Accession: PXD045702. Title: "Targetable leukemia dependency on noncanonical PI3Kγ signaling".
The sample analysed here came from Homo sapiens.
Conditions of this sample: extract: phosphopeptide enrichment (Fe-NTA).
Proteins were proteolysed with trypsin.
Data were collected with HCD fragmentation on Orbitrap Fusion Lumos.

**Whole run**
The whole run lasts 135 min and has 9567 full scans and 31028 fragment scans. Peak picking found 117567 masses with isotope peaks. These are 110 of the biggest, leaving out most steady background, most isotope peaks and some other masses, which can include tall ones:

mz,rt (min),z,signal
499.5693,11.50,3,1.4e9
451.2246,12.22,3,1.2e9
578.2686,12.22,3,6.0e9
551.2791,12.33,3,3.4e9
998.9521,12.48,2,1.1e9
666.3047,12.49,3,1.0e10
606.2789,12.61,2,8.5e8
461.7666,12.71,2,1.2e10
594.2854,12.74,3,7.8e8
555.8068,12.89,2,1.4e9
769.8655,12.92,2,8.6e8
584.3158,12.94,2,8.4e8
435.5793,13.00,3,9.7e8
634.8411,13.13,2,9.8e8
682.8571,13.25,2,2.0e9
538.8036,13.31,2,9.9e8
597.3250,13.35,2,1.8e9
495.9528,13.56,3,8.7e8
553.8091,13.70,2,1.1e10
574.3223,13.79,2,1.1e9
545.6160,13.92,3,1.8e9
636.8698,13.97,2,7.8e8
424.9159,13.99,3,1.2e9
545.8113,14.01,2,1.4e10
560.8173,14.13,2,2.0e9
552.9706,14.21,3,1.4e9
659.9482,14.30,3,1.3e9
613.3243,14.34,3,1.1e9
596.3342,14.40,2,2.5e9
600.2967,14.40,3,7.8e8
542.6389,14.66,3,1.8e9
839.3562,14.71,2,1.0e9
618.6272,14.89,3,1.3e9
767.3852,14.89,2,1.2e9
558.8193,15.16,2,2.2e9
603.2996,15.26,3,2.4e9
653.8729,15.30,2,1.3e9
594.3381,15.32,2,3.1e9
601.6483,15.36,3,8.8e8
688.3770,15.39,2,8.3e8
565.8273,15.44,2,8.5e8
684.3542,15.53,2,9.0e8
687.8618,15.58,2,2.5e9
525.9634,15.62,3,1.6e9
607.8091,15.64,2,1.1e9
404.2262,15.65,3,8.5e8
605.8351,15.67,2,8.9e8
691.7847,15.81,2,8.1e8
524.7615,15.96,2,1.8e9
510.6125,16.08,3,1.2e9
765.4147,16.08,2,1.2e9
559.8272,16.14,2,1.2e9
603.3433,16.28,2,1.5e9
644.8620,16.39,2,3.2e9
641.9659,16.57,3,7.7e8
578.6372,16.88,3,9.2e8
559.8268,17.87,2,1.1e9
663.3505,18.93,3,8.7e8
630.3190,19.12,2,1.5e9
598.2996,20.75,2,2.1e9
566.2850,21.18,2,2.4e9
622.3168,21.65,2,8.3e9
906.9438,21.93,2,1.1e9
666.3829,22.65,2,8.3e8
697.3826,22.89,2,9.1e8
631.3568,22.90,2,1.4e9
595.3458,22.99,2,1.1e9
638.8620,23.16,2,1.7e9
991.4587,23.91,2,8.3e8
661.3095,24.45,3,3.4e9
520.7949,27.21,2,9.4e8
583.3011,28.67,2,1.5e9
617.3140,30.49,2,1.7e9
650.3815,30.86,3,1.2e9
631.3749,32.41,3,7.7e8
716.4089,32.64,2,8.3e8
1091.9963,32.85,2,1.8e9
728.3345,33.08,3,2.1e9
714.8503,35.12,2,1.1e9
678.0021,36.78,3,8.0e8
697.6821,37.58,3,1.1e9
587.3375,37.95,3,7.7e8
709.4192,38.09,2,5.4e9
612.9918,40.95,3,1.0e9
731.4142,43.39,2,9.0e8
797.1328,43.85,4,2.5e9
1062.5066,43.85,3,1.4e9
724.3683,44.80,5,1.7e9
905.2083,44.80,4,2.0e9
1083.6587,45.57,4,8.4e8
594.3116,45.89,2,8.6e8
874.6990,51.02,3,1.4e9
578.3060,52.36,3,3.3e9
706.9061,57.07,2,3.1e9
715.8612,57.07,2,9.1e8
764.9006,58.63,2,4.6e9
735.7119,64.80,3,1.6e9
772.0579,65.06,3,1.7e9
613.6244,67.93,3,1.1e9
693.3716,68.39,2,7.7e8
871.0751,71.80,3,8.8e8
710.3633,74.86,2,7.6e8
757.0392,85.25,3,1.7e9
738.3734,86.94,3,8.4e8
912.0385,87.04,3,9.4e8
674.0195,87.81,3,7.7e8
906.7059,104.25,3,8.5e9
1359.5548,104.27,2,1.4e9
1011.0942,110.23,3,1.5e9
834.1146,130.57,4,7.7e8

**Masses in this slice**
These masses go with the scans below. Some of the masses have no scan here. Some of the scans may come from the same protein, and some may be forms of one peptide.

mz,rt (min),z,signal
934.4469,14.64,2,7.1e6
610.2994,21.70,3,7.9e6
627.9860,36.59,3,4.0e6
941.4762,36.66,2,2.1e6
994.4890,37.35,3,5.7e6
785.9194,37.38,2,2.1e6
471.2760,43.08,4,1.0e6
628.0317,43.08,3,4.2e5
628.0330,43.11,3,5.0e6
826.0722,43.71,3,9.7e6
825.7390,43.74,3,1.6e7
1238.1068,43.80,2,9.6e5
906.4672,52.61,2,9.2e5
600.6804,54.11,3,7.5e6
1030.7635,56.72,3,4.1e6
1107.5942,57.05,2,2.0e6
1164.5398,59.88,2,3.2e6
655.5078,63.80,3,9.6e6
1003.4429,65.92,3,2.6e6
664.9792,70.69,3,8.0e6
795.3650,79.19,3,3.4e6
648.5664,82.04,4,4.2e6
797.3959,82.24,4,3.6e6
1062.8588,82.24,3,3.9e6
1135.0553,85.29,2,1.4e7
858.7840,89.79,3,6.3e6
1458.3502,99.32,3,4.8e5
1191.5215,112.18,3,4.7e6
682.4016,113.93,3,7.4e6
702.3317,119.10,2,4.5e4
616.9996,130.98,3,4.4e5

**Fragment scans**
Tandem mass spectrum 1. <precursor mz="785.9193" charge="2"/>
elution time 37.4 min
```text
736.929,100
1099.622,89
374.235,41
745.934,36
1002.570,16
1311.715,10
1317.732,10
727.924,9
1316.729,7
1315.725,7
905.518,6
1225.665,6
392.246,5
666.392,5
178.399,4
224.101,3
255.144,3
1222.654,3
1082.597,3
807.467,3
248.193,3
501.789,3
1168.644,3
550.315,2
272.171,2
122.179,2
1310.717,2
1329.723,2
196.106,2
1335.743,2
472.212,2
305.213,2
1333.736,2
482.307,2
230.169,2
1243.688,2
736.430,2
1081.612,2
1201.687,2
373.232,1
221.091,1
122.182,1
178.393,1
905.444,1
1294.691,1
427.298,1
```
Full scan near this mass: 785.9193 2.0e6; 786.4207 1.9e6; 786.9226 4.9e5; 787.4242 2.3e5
Assigned peaks:
- 272.171: y2 +PR
- 482.307: y4 +PL
- 666.392: y6 +PS
- 905.518: y9 +PAA
- 1002.570: y10 +P
- 501.789: y10^2
- 1099.622: y11 +P
- 550.315: y11^2
- 472.212: b1 +(tmtpro)-S(ph)
- 905.444: b6
- 255.144: y2-NH3
- 1081.612: y11-H2O
- 1082.597: y11-NH3
- 736.430: b5-H3PO4
- 807.467: b6-H3PO4
- 1201.687: b10-H3PO4
- 736.929: prec-H3PO4^2
- 305.213: intact tag
Best hit: (tmtpro)-S(ph)PPPAAPSPLPR
Chance of being right: 0.99
Could also be: n/a
From: B-cell linker protein (BLNK, Q8WV28)

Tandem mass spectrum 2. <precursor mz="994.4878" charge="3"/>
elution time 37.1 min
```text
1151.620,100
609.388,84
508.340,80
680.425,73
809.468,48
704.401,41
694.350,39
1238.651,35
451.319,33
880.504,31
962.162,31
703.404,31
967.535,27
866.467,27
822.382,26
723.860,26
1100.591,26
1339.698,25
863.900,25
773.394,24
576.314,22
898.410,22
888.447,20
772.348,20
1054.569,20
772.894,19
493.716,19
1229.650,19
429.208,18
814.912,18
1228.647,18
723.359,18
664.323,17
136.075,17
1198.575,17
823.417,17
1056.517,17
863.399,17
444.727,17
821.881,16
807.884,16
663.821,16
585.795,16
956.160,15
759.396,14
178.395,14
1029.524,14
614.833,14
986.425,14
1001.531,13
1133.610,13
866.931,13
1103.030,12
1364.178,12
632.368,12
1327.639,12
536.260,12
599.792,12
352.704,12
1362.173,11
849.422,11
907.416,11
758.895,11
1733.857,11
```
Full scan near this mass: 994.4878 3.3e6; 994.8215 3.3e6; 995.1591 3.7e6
Assigned peaks:
- 451.319: y1 +K(tmtpro)
- 508.340: y2 +G
- 609.388: y3 +T
- 680.425: y4 +A
- 809.468: y5 +E
- 880.504: y6 +A
- 967.535: y7 +S
- 1054.569: y8 +S
- 1151.620: y9 +P
- 576.314: y9^2
- 1238.651: y10 +S
- 1339.698: y11 +T
- 704.401: b3 +(tmtpro)-RQD
- 352.704: b3^2
- 986.425: b5 +S(ph)D
- 493.716: b5^2
- 1198.575: b7 +LV
- 599.792: b7^2
- 663.821: b8^2 +Q
- 772.348: b10^2 +C(cam)G
- 821.881: b11^2 +V
- 1133.610: y9-H2O
- 888.447: b5-H3PO4
- 444.727: b5-H3PO4^2
- 1001.531: b6-H3PO4
- 1100.591: b7-H3PO4
- 1228.647: b8-H3PO4
- 614.833: b8-H3PO4^2
- 723.359: b10-H3PO4^2
- 772.894: b11-H3PO4^2
- 823.417: b12-H3PO4^2
- 863.399: b12-H2O^2
- 866.931: b13-H3PO4^2
- 907.416: b13-NH3^2
- 664.323: b8^2 iso1
- 723.860: b10-H3PO4^2 iso1
- 773.394: b11-H3PO4^2 iso1
- 822.382: b11^2 iso1
- 863.900: b12-H2O^2 iso1
- 1229.650: b8-H3PO4 iso1
Best hit: (tmtpro)-RQDS(ph)DLVQC(cam)GVTSPSSAEATGK(tmtpro)
Chance of being right: 0.99
Could also be: n/a
From: Chromobox protein homolog 8 (CBX8, Q9HC52)

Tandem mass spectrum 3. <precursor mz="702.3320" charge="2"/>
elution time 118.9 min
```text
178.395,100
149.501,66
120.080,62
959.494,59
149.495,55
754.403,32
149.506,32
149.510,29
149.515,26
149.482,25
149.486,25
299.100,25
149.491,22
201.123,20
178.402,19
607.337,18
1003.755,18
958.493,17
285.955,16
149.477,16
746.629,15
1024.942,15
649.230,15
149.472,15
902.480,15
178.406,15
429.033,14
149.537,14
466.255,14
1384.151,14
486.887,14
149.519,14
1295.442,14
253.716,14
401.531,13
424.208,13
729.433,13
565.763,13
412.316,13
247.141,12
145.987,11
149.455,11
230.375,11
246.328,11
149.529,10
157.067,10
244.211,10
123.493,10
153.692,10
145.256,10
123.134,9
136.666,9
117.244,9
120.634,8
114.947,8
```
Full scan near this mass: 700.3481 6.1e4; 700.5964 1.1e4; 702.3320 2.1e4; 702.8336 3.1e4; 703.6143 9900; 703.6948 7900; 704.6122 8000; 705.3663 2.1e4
Assigned peaks:
- 299.100: y2 +LS(ph)
- 607.337: b3 +(tmtpro)-STN
- 754.403: b4 +F
- 958.493: b6 +FG
- 201.123: y2-H3PO4
- 120.080: Imm-F
Best hit: (tmtpro)-STNFFGFLS(ph)
Chance of being right: 0.98
Could also be: n/a
From: Diacylglycerol kinase alpha (DGKA, P23743)

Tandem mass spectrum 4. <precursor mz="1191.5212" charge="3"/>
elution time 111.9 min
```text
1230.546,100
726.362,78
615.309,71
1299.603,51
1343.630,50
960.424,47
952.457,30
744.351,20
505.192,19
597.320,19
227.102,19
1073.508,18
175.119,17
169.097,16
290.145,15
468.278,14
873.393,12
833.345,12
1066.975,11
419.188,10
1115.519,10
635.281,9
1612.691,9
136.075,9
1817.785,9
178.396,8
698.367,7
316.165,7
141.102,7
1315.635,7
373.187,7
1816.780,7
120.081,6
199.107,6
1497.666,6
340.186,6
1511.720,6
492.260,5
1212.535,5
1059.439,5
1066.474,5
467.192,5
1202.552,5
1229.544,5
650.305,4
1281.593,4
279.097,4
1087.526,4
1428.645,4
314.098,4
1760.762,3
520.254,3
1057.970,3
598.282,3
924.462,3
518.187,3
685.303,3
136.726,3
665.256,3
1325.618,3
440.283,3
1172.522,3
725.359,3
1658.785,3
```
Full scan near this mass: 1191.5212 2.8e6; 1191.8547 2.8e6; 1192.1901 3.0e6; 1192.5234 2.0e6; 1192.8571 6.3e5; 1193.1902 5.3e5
Assigned peaks:
- 175.119: y1 +R
- 290.145: y2 +D
- 419.188: y3 +E
- 615.309: y5 +PV
- 744.351: y6 +E
- 873.393: y7 +E
- 960.424: y8 +S
- 1073.508: y9 +L
- 1202.552: y10 +E
- 1299.603: y11 +P
- 650.305: y11^2
- 1428.645: y12 +E
- 468.278: b1 +(tmtpro)-Y
- 597.320: b2 +E
- 726.362: b3 +E
- 952.457: b5 +PE
- 1115.519: b6 +Y
- 1230.546: b7 +D
- 1343.630: b8 +I
- 1511.720: b10 +PA
- 1658.785: b11 +F
- 598.282: y5-NH3
- 1281.593: y11-H2O
- 1497.666: y13-H3PO4
- 1612.691: y14-H3PO4
- 1816.780: y16-H3PO4
- 1066.474: y19-H3PO4^2
- 1212.535: b7-H2O
- 1325.618: b8-H2O
- 440.283: a1
- 698.367: a3
- 924.462: a5
- 1087.526: a6
- 1315.635: a8
- 141.102: PA-CO internal
- 169.097: PA internal
- 199.107: EP-CO internal
- 227.102: EP internal
- 279.097: YD internal
- 316.165: PAF internal
- 340.186: PEL internal
- 373.187: PAFG internal
- 467.192: FGFD internal
- 505.192: PEYD internal
- 520.254: PAFGF internal
- 635.281: PAFGFD internal
- 685.303: PELSEE internal
- 120.081: Imm-F
- 136.075: Imm-Y
- 1066.975: y19-H3PO4^2 iso1
- 1817.785: y16-H3PO4 iso1
Best hit: (tmtpro)-YEEPEYDIPAFGFDS(ph)EPELSEEPVEDR
Chance of being right: 0.99
Could also be: n/a
From: SH3 and PX domain-containing protein 2A (SH3PXD2A, Q5TCZ1)

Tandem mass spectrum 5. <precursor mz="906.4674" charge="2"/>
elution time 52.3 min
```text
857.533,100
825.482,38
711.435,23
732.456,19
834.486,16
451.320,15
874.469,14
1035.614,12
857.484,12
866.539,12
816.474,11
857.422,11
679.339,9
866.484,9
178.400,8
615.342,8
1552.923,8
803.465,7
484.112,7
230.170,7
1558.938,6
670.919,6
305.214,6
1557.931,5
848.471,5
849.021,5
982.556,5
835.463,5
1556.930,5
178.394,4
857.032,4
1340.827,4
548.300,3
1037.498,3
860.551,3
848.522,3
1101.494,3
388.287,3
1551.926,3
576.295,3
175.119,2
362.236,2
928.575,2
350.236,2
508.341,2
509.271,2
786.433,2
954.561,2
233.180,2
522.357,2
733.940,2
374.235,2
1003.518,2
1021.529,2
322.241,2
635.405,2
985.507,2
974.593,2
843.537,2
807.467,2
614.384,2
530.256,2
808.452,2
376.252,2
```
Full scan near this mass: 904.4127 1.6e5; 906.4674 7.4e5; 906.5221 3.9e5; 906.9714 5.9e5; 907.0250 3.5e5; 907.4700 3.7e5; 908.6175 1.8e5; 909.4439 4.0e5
Assigned peaks:
- 451.320: y1 +K(tmtpro)
- 614.384: y2 +Y
- 711.435: y3 +P
- 825.482: y4 +N
- 1035.614: y6 +PI
- 362.236: b1 +(tmtpro)-G
- 509.271: b2 +M(ox)
- 1101.494: b7
- 807.467: y4-H2O
- 808.452: y4-NH3
- 679.339: b4-H3PO4
- 1003.518: b7-H3PO4
- 1037.498: b7-CH4SO
- 857.484: prec-H3PO4^2
- 874.469: prec-CH4SO^2
- 305.214: intact tag
Best hit: (tmtpro)-GM(ox)TS(ph)PINPYK(tmtpro)
Chance of being right: 0.90
Could also be: (tmtpro)-GM(ox)T(ph)SPINPYK(tmtpro), 0.10
The site of the modification is ambiguous.
From: Zinc finger E-box-binding homeobox 2 (ZEB2, O60315)

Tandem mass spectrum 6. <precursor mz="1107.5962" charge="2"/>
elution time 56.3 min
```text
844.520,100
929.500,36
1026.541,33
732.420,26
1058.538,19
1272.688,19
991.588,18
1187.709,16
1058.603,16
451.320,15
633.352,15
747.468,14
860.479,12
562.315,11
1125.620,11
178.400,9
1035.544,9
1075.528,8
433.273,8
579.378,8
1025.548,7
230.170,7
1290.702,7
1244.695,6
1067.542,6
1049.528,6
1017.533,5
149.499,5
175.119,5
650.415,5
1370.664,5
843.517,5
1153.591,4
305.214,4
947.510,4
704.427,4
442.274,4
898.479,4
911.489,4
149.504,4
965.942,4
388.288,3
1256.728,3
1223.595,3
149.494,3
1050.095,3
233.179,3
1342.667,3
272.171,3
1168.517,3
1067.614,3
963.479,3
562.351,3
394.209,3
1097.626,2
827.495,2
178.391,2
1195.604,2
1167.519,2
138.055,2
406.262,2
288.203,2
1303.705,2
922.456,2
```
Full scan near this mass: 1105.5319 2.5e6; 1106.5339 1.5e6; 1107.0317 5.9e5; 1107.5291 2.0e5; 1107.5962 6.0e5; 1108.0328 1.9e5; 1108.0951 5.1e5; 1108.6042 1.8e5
Assigned peaks:
- 451.320: y1 +K(tmtpro)
- 579.378: y2 +Q
- 650.415: y3 +A
- 747.468: y4 +P
- 844.520: y5 +P
- 991.588: y6 +F
- 1187.709: y8 +PV
- 433.273: b1 +(tmtpro)-Q
- 562.315: b2 +E
- 633.352: b3 +A
- 732.420: b4 +V
- 860.479: b5 +Q
- 1223.595: b8 +S(ph)PV
- 1370.664: b9 +F
- 562.351: y2-NH3
- 827.495: y5-NH3
- 1256.728: y9-H3PO4
- 929.500: b6-H3PO4
- 1125.620: b8-H3PO4
- 1272.688: b9-H3PO4
- 704.427: a4
- 1195.604: a8
- 1342.667: a9
- 1058.603: prec-H3PO4^2
- 394.209: PPAQ internal
- 305.214: intact tag
Best hit: (tmtpro)-QEAVQS(ph)PVFPPAQK(tmtpro)
Chance of being right: 0.99
Could also be: n/a
From: B-cell linker protein (BLNK, Q8WV28)

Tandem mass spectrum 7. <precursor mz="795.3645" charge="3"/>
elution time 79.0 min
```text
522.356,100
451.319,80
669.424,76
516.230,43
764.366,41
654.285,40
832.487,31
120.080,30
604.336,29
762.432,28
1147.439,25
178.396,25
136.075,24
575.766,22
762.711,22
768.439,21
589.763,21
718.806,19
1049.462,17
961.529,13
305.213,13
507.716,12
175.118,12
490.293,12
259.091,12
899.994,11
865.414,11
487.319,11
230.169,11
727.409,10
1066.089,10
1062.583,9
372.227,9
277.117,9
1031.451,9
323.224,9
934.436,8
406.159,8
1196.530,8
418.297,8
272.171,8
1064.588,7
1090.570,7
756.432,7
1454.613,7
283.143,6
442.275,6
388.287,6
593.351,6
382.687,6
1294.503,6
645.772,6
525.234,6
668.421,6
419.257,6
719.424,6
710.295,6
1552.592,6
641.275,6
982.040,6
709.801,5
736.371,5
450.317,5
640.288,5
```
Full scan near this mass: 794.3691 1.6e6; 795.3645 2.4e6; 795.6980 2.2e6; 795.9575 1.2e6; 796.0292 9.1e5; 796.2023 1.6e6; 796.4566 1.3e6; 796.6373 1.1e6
Assigned peaks:
- 451.319: y1 +K(tmtpro)
- 522.356: y2 +A
- 669.424: y3 +F
- 832.487: y4 +Y
- 961.529: y5 +E
- 1090.570: y6 +E
- 419.257: b1 +(tmtpro)-N
- 490.293: b2 +A
- 604.336: b3 +N
- 764.366: b4 +C(cam)
- 865.414: b5 +T
- 1147.439: b7 +S(ph)D
- 1294.503: b8 +F
- 1552.592: b10 +EE
- 934.436: b6-H3PO4
- 1049.462: b7-H3PO4
- 1196.530: b8-H3PO4
- 1454.613: b10-H3PO4
- 736.371: a4
- 259.091: EE internal
- 277.117: FE internal
- 406.159: FEE internal
- 120.080: Imm-F
- 136.075: Imm-Y
- 305.213: intact tag
Best hit: (tmtpro)-NANC(cam)TS(ph)DFEEYFAK(tmtpro)
Chance of being right: 0.98
Could also be: n/a
From: Zinc finger E-box-binding homeobox 2 (ZEB2, O60315)

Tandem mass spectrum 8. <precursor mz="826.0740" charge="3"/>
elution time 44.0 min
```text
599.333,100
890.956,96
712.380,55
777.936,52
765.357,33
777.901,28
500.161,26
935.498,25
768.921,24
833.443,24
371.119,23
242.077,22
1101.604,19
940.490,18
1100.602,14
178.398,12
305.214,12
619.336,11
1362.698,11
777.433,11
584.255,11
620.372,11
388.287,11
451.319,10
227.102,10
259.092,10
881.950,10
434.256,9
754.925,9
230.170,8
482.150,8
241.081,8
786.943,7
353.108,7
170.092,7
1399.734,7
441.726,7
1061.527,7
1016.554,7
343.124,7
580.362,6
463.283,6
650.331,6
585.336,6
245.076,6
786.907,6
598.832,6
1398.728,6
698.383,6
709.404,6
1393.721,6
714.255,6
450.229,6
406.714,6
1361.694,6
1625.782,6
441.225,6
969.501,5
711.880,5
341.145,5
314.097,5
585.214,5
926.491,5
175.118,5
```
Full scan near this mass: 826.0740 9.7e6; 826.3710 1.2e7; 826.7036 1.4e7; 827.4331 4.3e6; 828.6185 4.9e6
Assigned peaks:
- 175.118: y1 +R
- 1100.602: y10
- 1361.694: y13 +SSS
- 463.283: b2 +(tmtpro)-TG
- 619.336: b4-H3PO4
- 305.214: intact tag
- 1101.604: y10 iso1
- 1362.698: y13 iso1
Best hit: (tmtpro)-TGSS(ph)PNSVSSSPTNSAITQLR as its M+1 isotope
Chance of being right: 0.50
Could also be: (tmtpro)-TGS(ph)SPNSVSSSPTNSAITQLR as its M+1 isotope, 0.10; (tmtpro)-TGSSPNS(ph)VSSSPTNSAITQLR as its M+1 isotope, 0.05
The site of the modification is ambiguous.
From: Zinc finger E-box-binding homeobox 2 (ZEB2, O60315), if the peptide is right

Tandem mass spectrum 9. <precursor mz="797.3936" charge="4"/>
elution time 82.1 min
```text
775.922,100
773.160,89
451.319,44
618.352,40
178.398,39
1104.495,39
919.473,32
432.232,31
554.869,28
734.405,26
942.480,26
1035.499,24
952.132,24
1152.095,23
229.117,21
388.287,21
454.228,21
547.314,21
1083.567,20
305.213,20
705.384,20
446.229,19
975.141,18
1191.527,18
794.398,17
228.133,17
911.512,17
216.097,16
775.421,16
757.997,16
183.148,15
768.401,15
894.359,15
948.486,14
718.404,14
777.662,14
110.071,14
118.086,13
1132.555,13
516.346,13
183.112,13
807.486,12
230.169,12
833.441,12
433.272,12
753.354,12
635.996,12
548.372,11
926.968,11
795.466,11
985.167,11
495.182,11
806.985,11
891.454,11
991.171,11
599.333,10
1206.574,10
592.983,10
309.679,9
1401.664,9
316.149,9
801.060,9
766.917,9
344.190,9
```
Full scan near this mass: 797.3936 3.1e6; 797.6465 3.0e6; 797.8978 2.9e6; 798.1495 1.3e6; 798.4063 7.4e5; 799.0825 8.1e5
Assigned peaks:
- 118.086: y1 +V
- 433.272: b1 +(tmtpro)-Q
- 547.314: b3 +GG
- 618.352: b4 +A
- 705.384: b5 +S
- 833.441: b6 +Q
- 1035.499: b8 +SD
- 734.405: b9^2 +K(tmtpro)
- 1132.555: b15^2
- 801.060: b16^3 +H
- 952.132: b21^3
- 228.133: y2-H2O
- 229.117: y2-NH3
- 316.149: y3-NH3
- 775.922: b10-H3PO4^2
- 1083.567: b15-H3PO4^2
- 1152.095: b16-H3PO4^2
- 216.097: GAS internal
- 454.228: PLGAD internal
- 753.354: PEELFH internal
- 110.071: Imm-H
- 305.213: intact tag
Best hit: (tmtpro)-QGGASQSDK(tmtpro)T(ph)PEELFHPLGADSQV
Chance of being right: 0.98
Could also be: n/a
From: Solute carrier family 2, facilitated glucose transporter member 1 (SLC2A1, P11166)

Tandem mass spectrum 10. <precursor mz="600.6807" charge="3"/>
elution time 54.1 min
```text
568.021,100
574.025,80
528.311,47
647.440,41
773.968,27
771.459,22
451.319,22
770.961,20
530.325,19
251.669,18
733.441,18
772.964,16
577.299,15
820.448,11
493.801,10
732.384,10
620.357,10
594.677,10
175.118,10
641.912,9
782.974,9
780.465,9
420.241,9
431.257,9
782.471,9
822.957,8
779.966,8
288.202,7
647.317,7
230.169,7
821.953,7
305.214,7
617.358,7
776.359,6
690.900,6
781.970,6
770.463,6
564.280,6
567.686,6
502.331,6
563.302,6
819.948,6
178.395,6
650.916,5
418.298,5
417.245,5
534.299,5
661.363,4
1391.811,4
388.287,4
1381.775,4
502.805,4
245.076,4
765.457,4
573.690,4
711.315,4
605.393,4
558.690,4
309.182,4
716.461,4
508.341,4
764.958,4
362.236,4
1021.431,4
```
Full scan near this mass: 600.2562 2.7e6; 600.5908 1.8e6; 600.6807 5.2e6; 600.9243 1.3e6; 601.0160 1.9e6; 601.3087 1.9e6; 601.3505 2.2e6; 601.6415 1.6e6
Assigned peaks:
- 451.319: y1 +K(tmtpro)
- 647.440: y3 +PV
- 534.299: y6^2 +PRS(ph)
- 690.900: y9^2 +SLL
- 420.241: b1 +(tmtpro)-D
- 620.357: b3 +SL
- 733.441: b4 +L
- 493.801: b6^2 +PR
- 577.299: b7^2 +S(ph)
- 716.461: y4-H3PO4
- 641.912: y9-H3PO4^2
- 528.311: b7-H3PO4^2
- 568.021: prec-H3PO4^3
- 594.677: prec-H2O^3
- 305.214: intact tag
Best hit: (tmtpro)-DSLLPRS(ph)PVK(tmtpro)
Chance of being right: 0.99
Could also be: n/a
From: Zinc finger E-box-binding homeobox 2 (ZEB2, O60315)

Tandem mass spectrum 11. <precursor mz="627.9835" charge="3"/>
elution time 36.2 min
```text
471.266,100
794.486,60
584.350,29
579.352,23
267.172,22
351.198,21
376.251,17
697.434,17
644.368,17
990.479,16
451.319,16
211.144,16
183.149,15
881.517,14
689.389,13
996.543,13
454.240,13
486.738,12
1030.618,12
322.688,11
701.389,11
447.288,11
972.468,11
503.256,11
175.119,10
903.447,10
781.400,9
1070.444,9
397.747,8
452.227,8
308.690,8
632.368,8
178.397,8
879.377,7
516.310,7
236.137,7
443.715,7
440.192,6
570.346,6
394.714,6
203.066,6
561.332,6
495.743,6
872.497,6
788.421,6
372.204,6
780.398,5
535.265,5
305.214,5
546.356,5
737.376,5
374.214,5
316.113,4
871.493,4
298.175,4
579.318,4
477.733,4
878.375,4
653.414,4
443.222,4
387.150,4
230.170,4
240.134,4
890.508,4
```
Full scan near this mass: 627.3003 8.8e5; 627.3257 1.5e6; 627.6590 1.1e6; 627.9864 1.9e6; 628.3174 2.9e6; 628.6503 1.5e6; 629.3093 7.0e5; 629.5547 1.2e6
Assigned peaks:
- 175.119: y1 +R
- 374.214: y3 +AQ
- 471.266: y4 +P
- 236.137: y4^2
- 584.350: y5 +L
- 697.434: y6 +L
- 794.486: y7 +P
- 397.747: y7^2
- 881.517: y8 +S
- 996.543: y9 +D
- 376.251: b1 +(tmtpro)-A
- 447.288: b2 +A
- 454.240: y4-NH3
- 516.310: b3-H3PO4
- 644.368: b4-H3PO4
- 701.389: b5-H3PO4
- 788.421: b6-H3PO4
- 903.447: b7-H3PO4
- 990.479: b8-H3PO4
- 1070.444: b8-H2O
- 183.149: PL-CO internal
- 203.066: SD internal
- 211.144: PL internal
- 298.175: SPL internal
- 387.150: SDSP internal
- 305.214: intact tag
Best hit: (tmtpro)-AAS(ph)QGSDSPLLPAQR
Chance of being right: 0.99
Could also be: n/a
From: SH3 and PX domain-containing protein 2A (SH3PXD2A, Q5TCZ1)

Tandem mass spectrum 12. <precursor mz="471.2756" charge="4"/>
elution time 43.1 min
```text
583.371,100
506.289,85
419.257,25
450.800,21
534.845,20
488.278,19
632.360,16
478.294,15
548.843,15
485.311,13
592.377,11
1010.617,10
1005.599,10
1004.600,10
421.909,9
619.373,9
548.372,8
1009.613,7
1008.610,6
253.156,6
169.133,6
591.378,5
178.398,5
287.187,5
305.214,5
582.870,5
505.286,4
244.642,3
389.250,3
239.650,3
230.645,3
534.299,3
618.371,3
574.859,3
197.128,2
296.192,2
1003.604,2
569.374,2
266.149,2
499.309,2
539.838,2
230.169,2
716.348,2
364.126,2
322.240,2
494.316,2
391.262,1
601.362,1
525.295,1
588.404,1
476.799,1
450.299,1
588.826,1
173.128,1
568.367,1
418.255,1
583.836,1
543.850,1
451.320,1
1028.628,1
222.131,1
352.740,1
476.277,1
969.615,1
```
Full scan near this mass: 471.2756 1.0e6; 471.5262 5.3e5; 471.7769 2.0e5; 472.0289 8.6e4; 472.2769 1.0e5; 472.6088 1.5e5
Assigned peaks:
- 451.320: y1 +K(tmtpro)
- 548.372: y2 +P
- 352.740: y3^2 +R
- 450.800: y5^2 +PV
- 534.299: y6^2 +S(ph)
- 583.836: y7^2 +V
- 632.360: y8^2 +P
- 421.909: y8^3
- 419.257: b1 +(tmtpro)-N
- 506.289: b2 +S
- 619.373: b3 +I
- 969.615: y6-H3PO4
- 485.311: y6-H3PO4^2
- 525.295: y6-H2O^2
- 534.845: y7-H3PO4^2
- 583.371: y8-H3PO4^2
- 488.278: b2-H2O
- 601.362: b3-H2O
- 391.262: a1
- 478.294: a2
- 591.378: a3
- 169.133: PV-CO internal
- 197.128: PV internal
- 364.126: PVS(ph) internal
- 716.348: PVS(ph)PVR internal
- 305.214: intact tag
Best hit: (tmtpro)-NSIPVS(ph)PVRPK(tmtpro)
Chance of being right: 0.99
Could also be: n/a
From: SH3 and PX domain-containing protein 2A (SH3PXD2A, Q5TCZ1)

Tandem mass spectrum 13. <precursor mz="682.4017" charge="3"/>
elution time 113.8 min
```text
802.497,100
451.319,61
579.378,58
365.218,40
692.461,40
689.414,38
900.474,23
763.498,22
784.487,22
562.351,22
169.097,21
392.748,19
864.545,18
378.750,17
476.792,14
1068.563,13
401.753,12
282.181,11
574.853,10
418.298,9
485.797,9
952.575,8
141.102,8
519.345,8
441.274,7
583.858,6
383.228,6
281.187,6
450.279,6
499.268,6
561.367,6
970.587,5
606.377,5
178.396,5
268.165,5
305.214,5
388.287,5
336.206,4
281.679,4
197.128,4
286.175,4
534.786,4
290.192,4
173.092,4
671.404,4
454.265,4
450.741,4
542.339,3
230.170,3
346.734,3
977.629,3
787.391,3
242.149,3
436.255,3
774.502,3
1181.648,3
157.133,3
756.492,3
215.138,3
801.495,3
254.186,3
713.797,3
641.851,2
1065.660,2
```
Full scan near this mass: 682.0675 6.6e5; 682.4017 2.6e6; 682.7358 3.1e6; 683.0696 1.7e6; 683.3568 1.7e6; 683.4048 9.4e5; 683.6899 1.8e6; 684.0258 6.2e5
Assigned peaks:
- 451.319: y1 +K(tmtpro)
- 579.378: y2 +Q
- 290.192: y2^2
- 692.461: y3 +L
- 346.734: y3^2
- 763.498: y4 +A
- 864.545: y5 +T
- 977.629: y6 +L
- 418.298: b1 +(tmtpro)-L
- 519.345: b2 +T
- 606.377: b3 +S
- 787.391: b4 +T(ph)
- 900.474: b5 +L
- 1068.563: b7 +PA
- 1181.648: b8 +L
- 561.367: y2-H2O
- 562.351: y2-NH3
- 281.679: y2-NH3^2
- 689.414: b4-H3PO4
- 802.497: b5-H3PO4
- 970.587: b7-H3PO4
- 141.102: PA-CO internal
- 169.097: PA internal
- 173.092: TA internal
- 197.128: LT-H2O internal
- 215.138: LT internal
- 242.149: LQ internal
- 268.165: ALT-H2O internal
- 282.181: LPA internal
- 286.175: ALT internal
- 383.228: PALT internal
- 454.265: PALTA internal
- 305.214: intact tag
Best hit: (tmtpro)-LTST(ph)LPALTALQK(tmtpro)
Chance of being right: 0.95
Could also be: n/a
From: B-cell linker protein (BLNK, Q8WV28)

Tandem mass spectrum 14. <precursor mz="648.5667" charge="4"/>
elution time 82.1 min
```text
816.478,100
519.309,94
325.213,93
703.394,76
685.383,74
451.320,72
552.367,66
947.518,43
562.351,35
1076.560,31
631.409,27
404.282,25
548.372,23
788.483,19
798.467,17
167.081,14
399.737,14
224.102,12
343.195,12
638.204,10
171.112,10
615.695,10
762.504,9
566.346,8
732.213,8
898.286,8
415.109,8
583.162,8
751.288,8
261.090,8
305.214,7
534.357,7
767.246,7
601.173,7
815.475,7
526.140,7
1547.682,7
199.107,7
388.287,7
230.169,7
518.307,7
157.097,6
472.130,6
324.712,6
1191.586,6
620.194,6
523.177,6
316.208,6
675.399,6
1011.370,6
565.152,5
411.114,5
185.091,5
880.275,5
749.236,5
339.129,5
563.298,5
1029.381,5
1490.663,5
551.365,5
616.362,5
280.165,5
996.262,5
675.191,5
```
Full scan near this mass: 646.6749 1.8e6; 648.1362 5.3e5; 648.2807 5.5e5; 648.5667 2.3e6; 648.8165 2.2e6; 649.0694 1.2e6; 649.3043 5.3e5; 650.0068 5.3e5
Assigned peaks:
- 451.320: y1 +K(tmtpro)
- 552.367: y2 +T
- 325.213: y3^2 +P
- 762.504: y4 +L
- 404.282: b1 +(tmtpro)-V
- 519.309: b2 +D
- 616.362: b3 +P
- 703.394: b4 +S
- 816.478: b5 +L
- 947.518: b6 +M
- 1076.560: b7 +E
- 1191.586: b8 +D
- 534.357: y2-H2O
- 631.409: y3-H2O
- 316.208: y3-H2O^2
- 685.383: b4-H2O
- 798.467: b5-H2O
- 1490.663: b11-H3PO4
- 1547.682: b12-H3PO4
- 675.399: a4
- 788.483: a5
- 157.097: PS-CO internal
- 167.081: PS-H2O internal
- 171.112: PT-CO internal
- 185.091: PS internal
- 199.107: PT internal
- 261.090: ME internal
- 305.214: intact tag
Best hit: (tmtpro)-VDPSLMEDS(ph)DDGPSLPTK(tmtpro)
Chance of being right: 0.75
Could also be: (tmtpro)-VDPSLMEDSDDGPS(ph)LPTK(tmtpro), 0.20
The site of the modification is ambiguous.
From: Protein RER1 (RER1, O15258)

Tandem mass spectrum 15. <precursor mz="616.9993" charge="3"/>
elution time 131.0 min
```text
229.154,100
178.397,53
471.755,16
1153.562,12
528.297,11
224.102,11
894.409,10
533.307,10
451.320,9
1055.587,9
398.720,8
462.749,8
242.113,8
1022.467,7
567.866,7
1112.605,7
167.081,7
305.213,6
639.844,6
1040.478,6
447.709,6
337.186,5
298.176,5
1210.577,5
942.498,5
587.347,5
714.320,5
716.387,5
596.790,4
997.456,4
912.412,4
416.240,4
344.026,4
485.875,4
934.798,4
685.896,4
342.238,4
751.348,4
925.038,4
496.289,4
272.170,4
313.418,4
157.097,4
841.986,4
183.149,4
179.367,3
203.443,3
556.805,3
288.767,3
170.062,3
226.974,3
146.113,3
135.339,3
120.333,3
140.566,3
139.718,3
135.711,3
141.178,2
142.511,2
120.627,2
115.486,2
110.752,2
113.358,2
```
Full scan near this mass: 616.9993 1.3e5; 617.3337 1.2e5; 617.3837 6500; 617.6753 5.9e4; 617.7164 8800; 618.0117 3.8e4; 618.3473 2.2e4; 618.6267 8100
Assigned peaks: nothing assigned
Best hit: unidentified

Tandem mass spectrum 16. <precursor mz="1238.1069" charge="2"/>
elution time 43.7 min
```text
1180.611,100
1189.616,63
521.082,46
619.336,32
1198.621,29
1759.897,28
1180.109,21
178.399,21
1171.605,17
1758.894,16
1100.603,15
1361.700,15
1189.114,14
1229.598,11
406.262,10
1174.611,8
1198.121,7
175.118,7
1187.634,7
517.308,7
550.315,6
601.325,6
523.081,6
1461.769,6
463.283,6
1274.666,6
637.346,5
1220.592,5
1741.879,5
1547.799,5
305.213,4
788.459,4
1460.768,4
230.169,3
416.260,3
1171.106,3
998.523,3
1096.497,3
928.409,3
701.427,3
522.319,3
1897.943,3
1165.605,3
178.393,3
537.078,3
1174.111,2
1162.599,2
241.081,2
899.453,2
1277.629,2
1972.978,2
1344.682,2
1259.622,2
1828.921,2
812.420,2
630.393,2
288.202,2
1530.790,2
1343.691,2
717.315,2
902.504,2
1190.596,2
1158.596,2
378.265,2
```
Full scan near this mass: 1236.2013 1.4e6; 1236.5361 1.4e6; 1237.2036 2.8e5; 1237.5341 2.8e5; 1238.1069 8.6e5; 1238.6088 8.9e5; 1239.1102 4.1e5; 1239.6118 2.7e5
Assigned peaks:
- 175.118: y1 +R
- 288.202: y2 +L
- 416.260: y3 +Q
- 517.308: y4 +T
- 630.393: y5 +I
- 701.427: y6 +A
- 788.459: y7 +S
- 902.504: y8 +N
- 1100.603: y10 +PT
- 1187.634: y11 +S
- 1274.666: y12 +S
- 1361.700: y13 +S
- 1460.768: y14 +V
- 1547.799: y15 +S
- 1758.894: y17 +PN
- 406.262: b1 +(tmtpro)-T
- 463.283: b2 +G
- 550.315: b3 +S
- 717.315: b4 +S(ph)
- 928.409: b6 +PN
- 1343.691: y13-H2O
- 1344.682: y13-NH3
- 1741.879: y17-NH3
- 619.336: b4-H3PO4
- 1096.497: b8-H2O
- 1190.596: b10-H3PO4
- 1277.629: b11-H3PO4
- 378.265: a1
- 522.319: a3
- 1189.114: prec-H3PO4^2
- 1229.598: prec-NH3^2
- 305.213: intact tag
- 1461.769: y14 iso1
- 1759.897: y17 iso1
Best hit: (tmtpro)-TGSS(ph)PNSVSSSPTNSAITQLR
Chance of being right: 0.99
Could also be: n/a
From: Zinc finger E-box-binding homeobox 2 (ZEB2, O60315)

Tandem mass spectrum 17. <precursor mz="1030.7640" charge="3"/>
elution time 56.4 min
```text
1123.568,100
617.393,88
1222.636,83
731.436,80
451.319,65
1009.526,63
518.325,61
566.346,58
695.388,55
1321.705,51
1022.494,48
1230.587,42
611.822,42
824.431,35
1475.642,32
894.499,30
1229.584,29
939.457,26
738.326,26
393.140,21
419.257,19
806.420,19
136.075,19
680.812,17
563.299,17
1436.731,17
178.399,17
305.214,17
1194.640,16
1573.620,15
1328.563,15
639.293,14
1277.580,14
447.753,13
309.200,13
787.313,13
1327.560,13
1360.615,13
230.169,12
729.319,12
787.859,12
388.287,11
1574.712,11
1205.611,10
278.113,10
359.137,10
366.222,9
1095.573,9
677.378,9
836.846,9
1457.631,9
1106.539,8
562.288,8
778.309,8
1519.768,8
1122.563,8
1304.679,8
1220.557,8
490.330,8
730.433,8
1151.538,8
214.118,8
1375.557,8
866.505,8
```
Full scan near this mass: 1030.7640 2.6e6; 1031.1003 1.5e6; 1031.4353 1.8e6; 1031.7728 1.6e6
Assigned peaks:
- 451.319: y1 +K(tmtpro)
- 566.346: y2 +D
- 695.388: y3 +E
- 824.431: y4 +E
- 939.457: y5 +D
- 419.257: b1 +(tmtpro)-N
- 518.325: b2 +V
- 617.393: b3 +V
- 731.436: b4 +N
- 894.499: b5 +Y
- 1009.526: b6 +D
- 1123.568: b7 +N
- 1222.636: b8 +V
- 1321.705: b9 +V
- 1436.731: b10 +D
- 677.378: y3-H2O
- 806.420: y4-H2O
- 1022.494: y6-H3PO4
- 1151.538: y7-H3PO4
- 1375.557: y9-H3PO4
- 1106.539: b7-NH3
- 1205.611: b8-NH3
- 1304.679: b9-NH3
- 1519.768: b11-H3PO4
- 490.330: a2
- 866.505: a5
- 1095.573: a7
- 1194.640: a8
- 214.118: VN internal
- 278.113: NY internal
- 393.140: NYD internal
- 136.075: Imm-Y
- 305.214: intact tag
Best hit: (tmtpro)-NVVNYDNVVDT(ph)GS(ph)ET(ph)DEEDK(tmtpro)
Chance of being right: 0.98
Could also be: n/a
From: Zinc finger E-box-binding homeobox 2 (ZEB2, O60315)

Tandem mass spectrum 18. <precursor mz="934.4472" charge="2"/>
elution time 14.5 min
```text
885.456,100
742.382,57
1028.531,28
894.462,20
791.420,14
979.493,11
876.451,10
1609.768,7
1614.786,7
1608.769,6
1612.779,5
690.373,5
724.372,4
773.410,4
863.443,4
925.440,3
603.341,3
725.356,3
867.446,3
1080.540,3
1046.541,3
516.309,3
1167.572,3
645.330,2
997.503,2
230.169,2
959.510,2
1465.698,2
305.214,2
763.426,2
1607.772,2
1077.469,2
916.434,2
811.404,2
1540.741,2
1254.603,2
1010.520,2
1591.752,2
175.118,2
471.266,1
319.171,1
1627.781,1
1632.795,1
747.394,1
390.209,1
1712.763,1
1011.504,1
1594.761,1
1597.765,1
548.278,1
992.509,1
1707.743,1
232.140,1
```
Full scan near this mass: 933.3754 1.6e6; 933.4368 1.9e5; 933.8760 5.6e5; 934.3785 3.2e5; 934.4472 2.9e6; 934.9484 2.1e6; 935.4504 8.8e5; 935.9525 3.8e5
Assigned peaks:
- 175.118: y1 +R
- 232.140: y2 +G
- 319.171: y3 +S
- 390.209: y4 +A
- 548.278: y6 +GT
- 645.330: y7 +P
- 742.382: y8 +P
- 1077.469: y11 +PAS(ph)
- 516.309: b2 +(tmtpro)-PN
- 603.341: b3 +S
- 690.373: b4 +S
- 791.420: b5 +T
- 959.510: b7 +PA
- 724.372: y8-H2O
- 725.356: y8-NH3
- 811.404: y9-H3PO4
- 979.493: y11-H3PO4
- 1080.540: y12-H3PO4
- 1167.572: y13-H3PO4
- 1254.603: y14-H3PO4
- 773.410: b5-H2O
- 1028.531: b8-H3PO4
- 763.426: a5
- 885.456: prec-H3PO4^2
- 925.440: prec-H2O^2
- 305.214: intact tag
Best hit: (tmtpro)-PNSSTPAS(ph)PPGTASGR
Chance of being right: 0.99
Could also be: n/a
From: B-cell linker protein (BLNK, Q8WV28)

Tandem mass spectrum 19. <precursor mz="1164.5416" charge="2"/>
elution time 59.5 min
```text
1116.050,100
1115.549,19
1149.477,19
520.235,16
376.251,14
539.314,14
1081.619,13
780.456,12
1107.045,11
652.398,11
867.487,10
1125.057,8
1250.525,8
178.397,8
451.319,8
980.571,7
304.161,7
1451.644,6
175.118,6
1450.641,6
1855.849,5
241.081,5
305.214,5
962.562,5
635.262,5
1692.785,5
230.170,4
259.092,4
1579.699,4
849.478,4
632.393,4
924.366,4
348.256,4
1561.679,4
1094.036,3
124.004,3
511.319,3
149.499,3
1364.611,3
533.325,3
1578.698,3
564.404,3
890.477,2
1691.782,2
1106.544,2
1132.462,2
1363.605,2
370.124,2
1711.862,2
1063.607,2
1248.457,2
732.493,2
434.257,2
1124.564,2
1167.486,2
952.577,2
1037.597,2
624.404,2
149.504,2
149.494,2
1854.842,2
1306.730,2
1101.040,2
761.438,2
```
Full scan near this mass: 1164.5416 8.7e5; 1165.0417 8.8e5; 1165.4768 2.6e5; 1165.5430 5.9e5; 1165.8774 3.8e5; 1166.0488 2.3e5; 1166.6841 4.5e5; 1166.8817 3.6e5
Assigned peaks:
- 175.118: y1 +R
- 304.161: y2 +E
- 520.235: y4 +SE
- 635.262: y5 +D
- 376.251: b1 +(tmtpro)-A
- 539.314: b2 +Y
- 652.398: b3 +L
- 780.456: b4 +Q
- 867.487: b5 +S
- 980.571: b6 +I
- 1081.619: b7 +T
- 1306.730: b9 +PQ
- 924.366: y8-H3PO4
- 1149.477: y10-H3PO4
- 1250.525: y11-H3PO4
- 1363.605: y12-H3PO4
- 1450.641: y13-H3PO4
- 1578.698: y14-H3PO4
- 1691.782: y15-H3PO4
- 1854.842: y16-H3PO4
- 849.478: b5-H2O
- 962.562: b6-H2O
- 1063.607: b7-H2O
- 348.256: a1
- 511.319: a2
- 624.404: a3
- 952.577: a6
- 1115.549: prec-H3PO4^2
- 241.081: EE-H2O internal
- 259.092: EE internal
- 305.214: intact tag
- 1364.611: y12-H3PO4 iso1
- 1451.644: y13-H3PO4 iso1
- 1579.699: y14-H3PO4 iso1
- 1692.785: y15-H3PO4 iso1
Best hit: (tmtpro)-AYLQSITPQGYS(ph)DSEER
Chance of being right: 0.99
Could also be: n/a
From: Zinc finger E-box-binding homeobox 2 (ZEB2, O60315)

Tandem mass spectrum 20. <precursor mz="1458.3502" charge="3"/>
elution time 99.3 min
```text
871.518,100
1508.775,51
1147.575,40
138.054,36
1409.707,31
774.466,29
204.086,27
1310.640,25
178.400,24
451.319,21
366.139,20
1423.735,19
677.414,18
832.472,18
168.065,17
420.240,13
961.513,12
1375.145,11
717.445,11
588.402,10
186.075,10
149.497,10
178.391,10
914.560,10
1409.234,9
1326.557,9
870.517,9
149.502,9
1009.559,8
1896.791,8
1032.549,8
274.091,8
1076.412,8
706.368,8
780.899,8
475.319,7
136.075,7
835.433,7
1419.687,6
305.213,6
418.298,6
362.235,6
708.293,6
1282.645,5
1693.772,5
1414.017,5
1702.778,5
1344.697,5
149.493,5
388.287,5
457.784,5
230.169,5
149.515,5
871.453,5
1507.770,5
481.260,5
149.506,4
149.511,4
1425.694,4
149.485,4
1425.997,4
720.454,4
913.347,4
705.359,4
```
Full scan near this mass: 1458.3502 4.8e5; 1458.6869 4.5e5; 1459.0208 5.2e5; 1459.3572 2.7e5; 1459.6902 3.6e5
Assigned peaks:
- 451.319: y1 +K(tmtpro)
- 677.414: y3 +PE
- 774.466: y4 +P
- 871.518: y5 +P
- 362.235: b1 +(tmtpro)-G
- 475.319: b2 +L
- 588.402: b3 +L
- 717.445: b4 +E
- 832.472: b5 +D
- 961.513: b6 +E
- 1032.549: b7 +A
- 1147.575: b8 +D
- 1310.640: b9 +Y
- 1409.707: b10 +V
- 1508.775: b11 +V
- 1344.697: y10-H3PO4
- 1326.557: y20-NH3^2
- 1702.778: b28-H3PO4^2
- 1282.645: a9
- 1425.694: prec-H3PO4^3
- 136.075: Imm-Y
- 305.213: intact tag
Best hit: (tmtpro)-GLLEDEADYVVPVEDNDENYIHPTESSS(ph)PPPEK(tmtpro)
Chance of being right: 0.55
Could also be: (tmtpro)-GLLEDEADYVVPVEDNDENYIHPTES(ph)SSPPPEK(tmtpro), 0.15; (tmtpro)-GLLEDEADYVVPVEDNDENYIHPTESS(ph)SPPPEK(tmtpro), 0.15; (tmtpro)-GLLEDEADYVVPVEDNDENYIHPT(ph)ESSSPPPEK(tmtpro), 0.10
The site of the modification is ambiguous.
From: B-cell linker protein (BLNK, Q8WV28)

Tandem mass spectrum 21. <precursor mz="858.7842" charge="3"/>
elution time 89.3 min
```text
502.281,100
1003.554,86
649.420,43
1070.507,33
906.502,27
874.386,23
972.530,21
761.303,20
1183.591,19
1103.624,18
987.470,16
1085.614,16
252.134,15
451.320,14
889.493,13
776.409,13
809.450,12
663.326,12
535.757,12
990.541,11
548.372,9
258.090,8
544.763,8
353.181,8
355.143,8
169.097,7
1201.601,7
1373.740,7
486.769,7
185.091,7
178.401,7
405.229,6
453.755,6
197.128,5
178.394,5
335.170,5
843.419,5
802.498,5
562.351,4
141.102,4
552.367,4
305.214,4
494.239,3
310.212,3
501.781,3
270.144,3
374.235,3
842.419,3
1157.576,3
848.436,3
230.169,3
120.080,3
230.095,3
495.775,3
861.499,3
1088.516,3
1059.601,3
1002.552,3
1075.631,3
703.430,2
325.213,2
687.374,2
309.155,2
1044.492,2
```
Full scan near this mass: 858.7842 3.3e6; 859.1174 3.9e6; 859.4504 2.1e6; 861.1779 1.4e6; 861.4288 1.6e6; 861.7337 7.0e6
Assigned peaks:
- 451.320: y1 +K(tmtpro)
- 552.367: y2 +T
- 649.420: y3 +P
- 325.213: y3^2
- 809.450: y4 +C(cam)
- 405.229: y4^2
- 906.502: y5 +P
- 453.755: y5^2
- 1003.554: y6 +P
- 502.281: y6^2
- 1373.740: y10
- 687.374: y10^2
- 761.303: b4
- 874.386: b5 +L
- 987.470: b6 +I
- 1088.516: b7 +T
- 1201.601: b8 +L
- 663.326: b4-H3PO4
- 776.409: b5-H3PO4
- 889.493: b6-H3PO4
- 990.541: b7-H3PO4
- 1070.507: b7-H2O
- 1103.624: b8-H3PO4
- 1183.591: b8-H2O
- 141.102: PA-CO internal
- 169.097: PA internal
- 230.095: PC(cam)-CO internal
- 252.134: PAT-H2O internal
- 258.090: PC(cam) internal
- 270.144: PAT internal
- 355.143: PPC(cam) internal
- 305.214: intact tag
Best hit: (tmtpro)-S(ph)SSDLITLPATTPPC(cam)PTK(tmtpro)
Chance of being right: 0.40
Could also be: (tmtpro)-SSS(ph)DLITLPATTPPC(cam)PTK(tmtpro), 0.30; (tmtpro)-SS(ph)SDLITLPATTPPC(cam)PTK(tmtpro), 0.25
The site of the modification is ambiguous.
From: SH3 and PX domain-containing protein 2A (SH3PXD2A, Q5TCZ1)

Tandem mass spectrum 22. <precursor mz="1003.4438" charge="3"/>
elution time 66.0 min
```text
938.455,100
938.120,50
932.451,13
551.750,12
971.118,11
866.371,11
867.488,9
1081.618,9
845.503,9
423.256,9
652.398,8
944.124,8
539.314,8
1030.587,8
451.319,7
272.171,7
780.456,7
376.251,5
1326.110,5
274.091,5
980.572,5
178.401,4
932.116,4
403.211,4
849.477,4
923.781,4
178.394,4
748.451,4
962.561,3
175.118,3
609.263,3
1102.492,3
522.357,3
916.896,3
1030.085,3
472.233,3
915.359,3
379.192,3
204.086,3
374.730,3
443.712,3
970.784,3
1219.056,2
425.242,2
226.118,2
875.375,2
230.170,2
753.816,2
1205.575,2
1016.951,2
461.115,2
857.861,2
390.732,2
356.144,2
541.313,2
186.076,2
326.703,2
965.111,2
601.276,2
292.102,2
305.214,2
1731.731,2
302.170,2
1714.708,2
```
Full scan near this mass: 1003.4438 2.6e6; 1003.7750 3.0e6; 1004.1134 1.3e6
Against scan 19, this peptide measures about 680.24 Da heavier. Recurring here: that scan's b1, b2, b3, b4, b5, b6, b7 and y1.
Assigned peaks:
- 175.118: y1 +R
- 272.171: y2 +P
- 403.211: y3 +M
- 376.251: b1 +(tmtpro)-A
- 539.314: b2 +Y
- 652.398: b3 +L
- 780.456: b4 +Q
- 867.488: b5 +S
- 980.572: b6 +I
- 1081.618: b7 +T
- 472.233: y4-H3PO4
- 601.276: y5-H3PO4
- 379.192: y6-H3PO4^2
- 443.712: y7-H3PO4^2
- 1102.492: y9-H3PO4
- 551.750: y9-H3PO4^2
- 609.263: y10-H3PO4^2
- 915.359: y15-H3PO4^2
- 849.477: b5-H2O
- 962.561: b6-H2O
- 970.784: prec-H3PO4^3
- 302.170: SIT internal
- 305.214: intact tag
Best hit: (tmtpro)-AYLQSITPQGYS(ph)DSEERES(ph)MPR
Chance of being right: 0.85
Could also be: (tmtpro)-AYLQSITPQGY(ph)SDSEERES(ph)MPR, 0.10
The site of the modification is ambiguous.
From: Zinc finger E-box-binding homeobox 2 (ZEB2, O60315)

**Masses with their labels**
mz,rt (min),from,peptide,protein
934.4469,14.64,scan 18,(tmtpro)-PNSSTPAS(ph)PPGTASGR,BLNK
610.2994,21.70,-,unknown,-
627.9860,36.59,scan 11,(tmtpro)-AAS(ph)QGSDSPLLPAQR,SH3PXD2A
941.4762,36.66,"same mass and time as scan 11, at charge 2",(tmtpro)-AAS(ph)QGSDSPLLPAQR,SH3PXD2A
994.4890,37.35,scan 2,(tmtpro)-RQDS(ph)DLVQC(cam)GVTSPSSAEATGK(tmtpro),CBX8
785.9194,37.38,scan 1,(tmtpro)-S(ph)PPPAAPSPLPR,BLNK
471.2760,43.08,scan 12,(tmtpro)-NSIPVS(ph)PVRPK(tmtpro),SH3PXD2A
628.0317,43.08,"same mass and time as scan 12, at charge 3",(tmtpro)-NSIPVS(ph)PVRPK(tmtpro),SH3PXD2A
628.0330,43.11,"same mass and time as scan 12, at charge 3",(tmtpro)-NSIPVS(ph)PVRPK(tmtpro),SH3PXD2A
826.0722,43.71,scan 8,(tmtpro)-TGSS(ph)PNSVSSSPTNSAITQLR as its M+1 isotope (only a guess),"ZEB2, if the peptide is right"
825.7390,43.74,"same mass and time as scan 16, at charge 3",(tmtpro)-TGSS(ph)PNSVSSSPTNSAITQLR,ZEB2
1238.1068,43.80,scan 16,(tmtpro)-TGSS(ph)PNSVSSSPTNSAITQLR,ZEB2
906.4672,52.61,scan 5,(tmtpro)-GM(ox)TS(ph)PINPYK(tmtpro) (site uncertain),ZEB2
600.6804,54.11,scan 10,(tmtpro)-DSLLPRS(ph)PVK(tmtpro),ZEB2
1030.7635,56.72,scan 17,(tmtpro)-NVVNYDNVVDT(ph)GS(ph)ET(ph)DEEDK(tmtpro),ZEB2
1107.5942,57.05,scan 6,(tmtpro)-QEAVQS(ph)PVFPPAQK(tmtpro),BLNK
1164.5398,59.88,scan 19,(tmtpro)-AYLQSITPQGYS(ph)DSEER,ZEB2
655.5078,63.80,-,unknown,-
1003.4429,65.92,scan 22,(tmtpro)-AYLQSITPQGYS(ph)DSEERES(ph)MPR (site uncertain),ZEB2
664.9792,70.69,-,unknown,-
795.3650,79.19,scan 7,(tmtpro)-NANC(cam)TS(ph)DFEEYFAK(tmtpro),ZEB2
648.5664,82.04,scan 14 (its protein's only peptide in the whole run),(tmtpro)-VDPSLMEDS(ph)DDGPSLPTK(tmtpro) (site uncertain),RER1 (rests on one peptide)
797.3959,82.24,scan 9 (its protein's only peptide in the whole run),(tmtpro)-QGGASQSDK(tmtpro)T(ph)PEELFHPLGADSQV,SLC2A1 (rests on one peptide)
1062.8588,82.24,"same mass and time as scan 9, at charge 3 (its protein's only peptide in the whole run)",(tmtpro)-QGGASQSDK(tmtpro)T(ph)PEELFHPLGADSQV,SLC2A1 (rests on one peptide)
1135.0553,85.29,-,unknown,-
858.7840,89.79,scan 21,(tmtpro)-S(ph)SSDLITLPATTPPC(cam)PTK(tmtpro) (site uncertain),SH3PXD2A
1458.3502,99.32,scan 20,(tmtpro)-GLLEDEADYVVPVEDNDENYIHPTESSS(ph)PPPEK(tmtpro) (site uncertain),BLNK
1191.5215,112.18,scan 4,(tmtpro)-YEEPEYDIPAFGFDS(ph)EPELSEEPVEDR,SH3PXD2A
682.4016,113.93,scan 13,(tmtpro)-LTST(ph)LPALTALQK(tmtpro),BLNK
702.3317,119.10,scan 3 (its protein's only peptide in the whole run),(tmtpro)-STNFFGFLS(ph),DGKA (rests on one peptide)
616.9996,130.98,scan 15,unknown,-

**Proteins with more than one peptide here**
- Scans 1, 6, 13, 18 and 20: 5 peptides of B-cell linker protein (BLNK, Q8WV28). These scans cover residues 149-161, 170-202, 212-227, 236-247 and 288-301 of its 456 residues.
- Scans 4, 11, 12 and 21: 4 peptides of SH3 and PX domain-containing protein 2A (SH3PXD2A, Q5TCZ1). These scans cover residues 553-579, 818-835 and 1036-1061 of its 1133 residues.
- Scans 5, 7, 10, 16, 17, 19 and 22: 7 peptides of Zinc finger E-box-binding homeobox 2 (ZEB2, O60315). These scans cover residues 24-43, 137-150, 350-370, 644-653, 725-734 and 1111-1132 of its 1214 residues. Scan 8 may belong here too.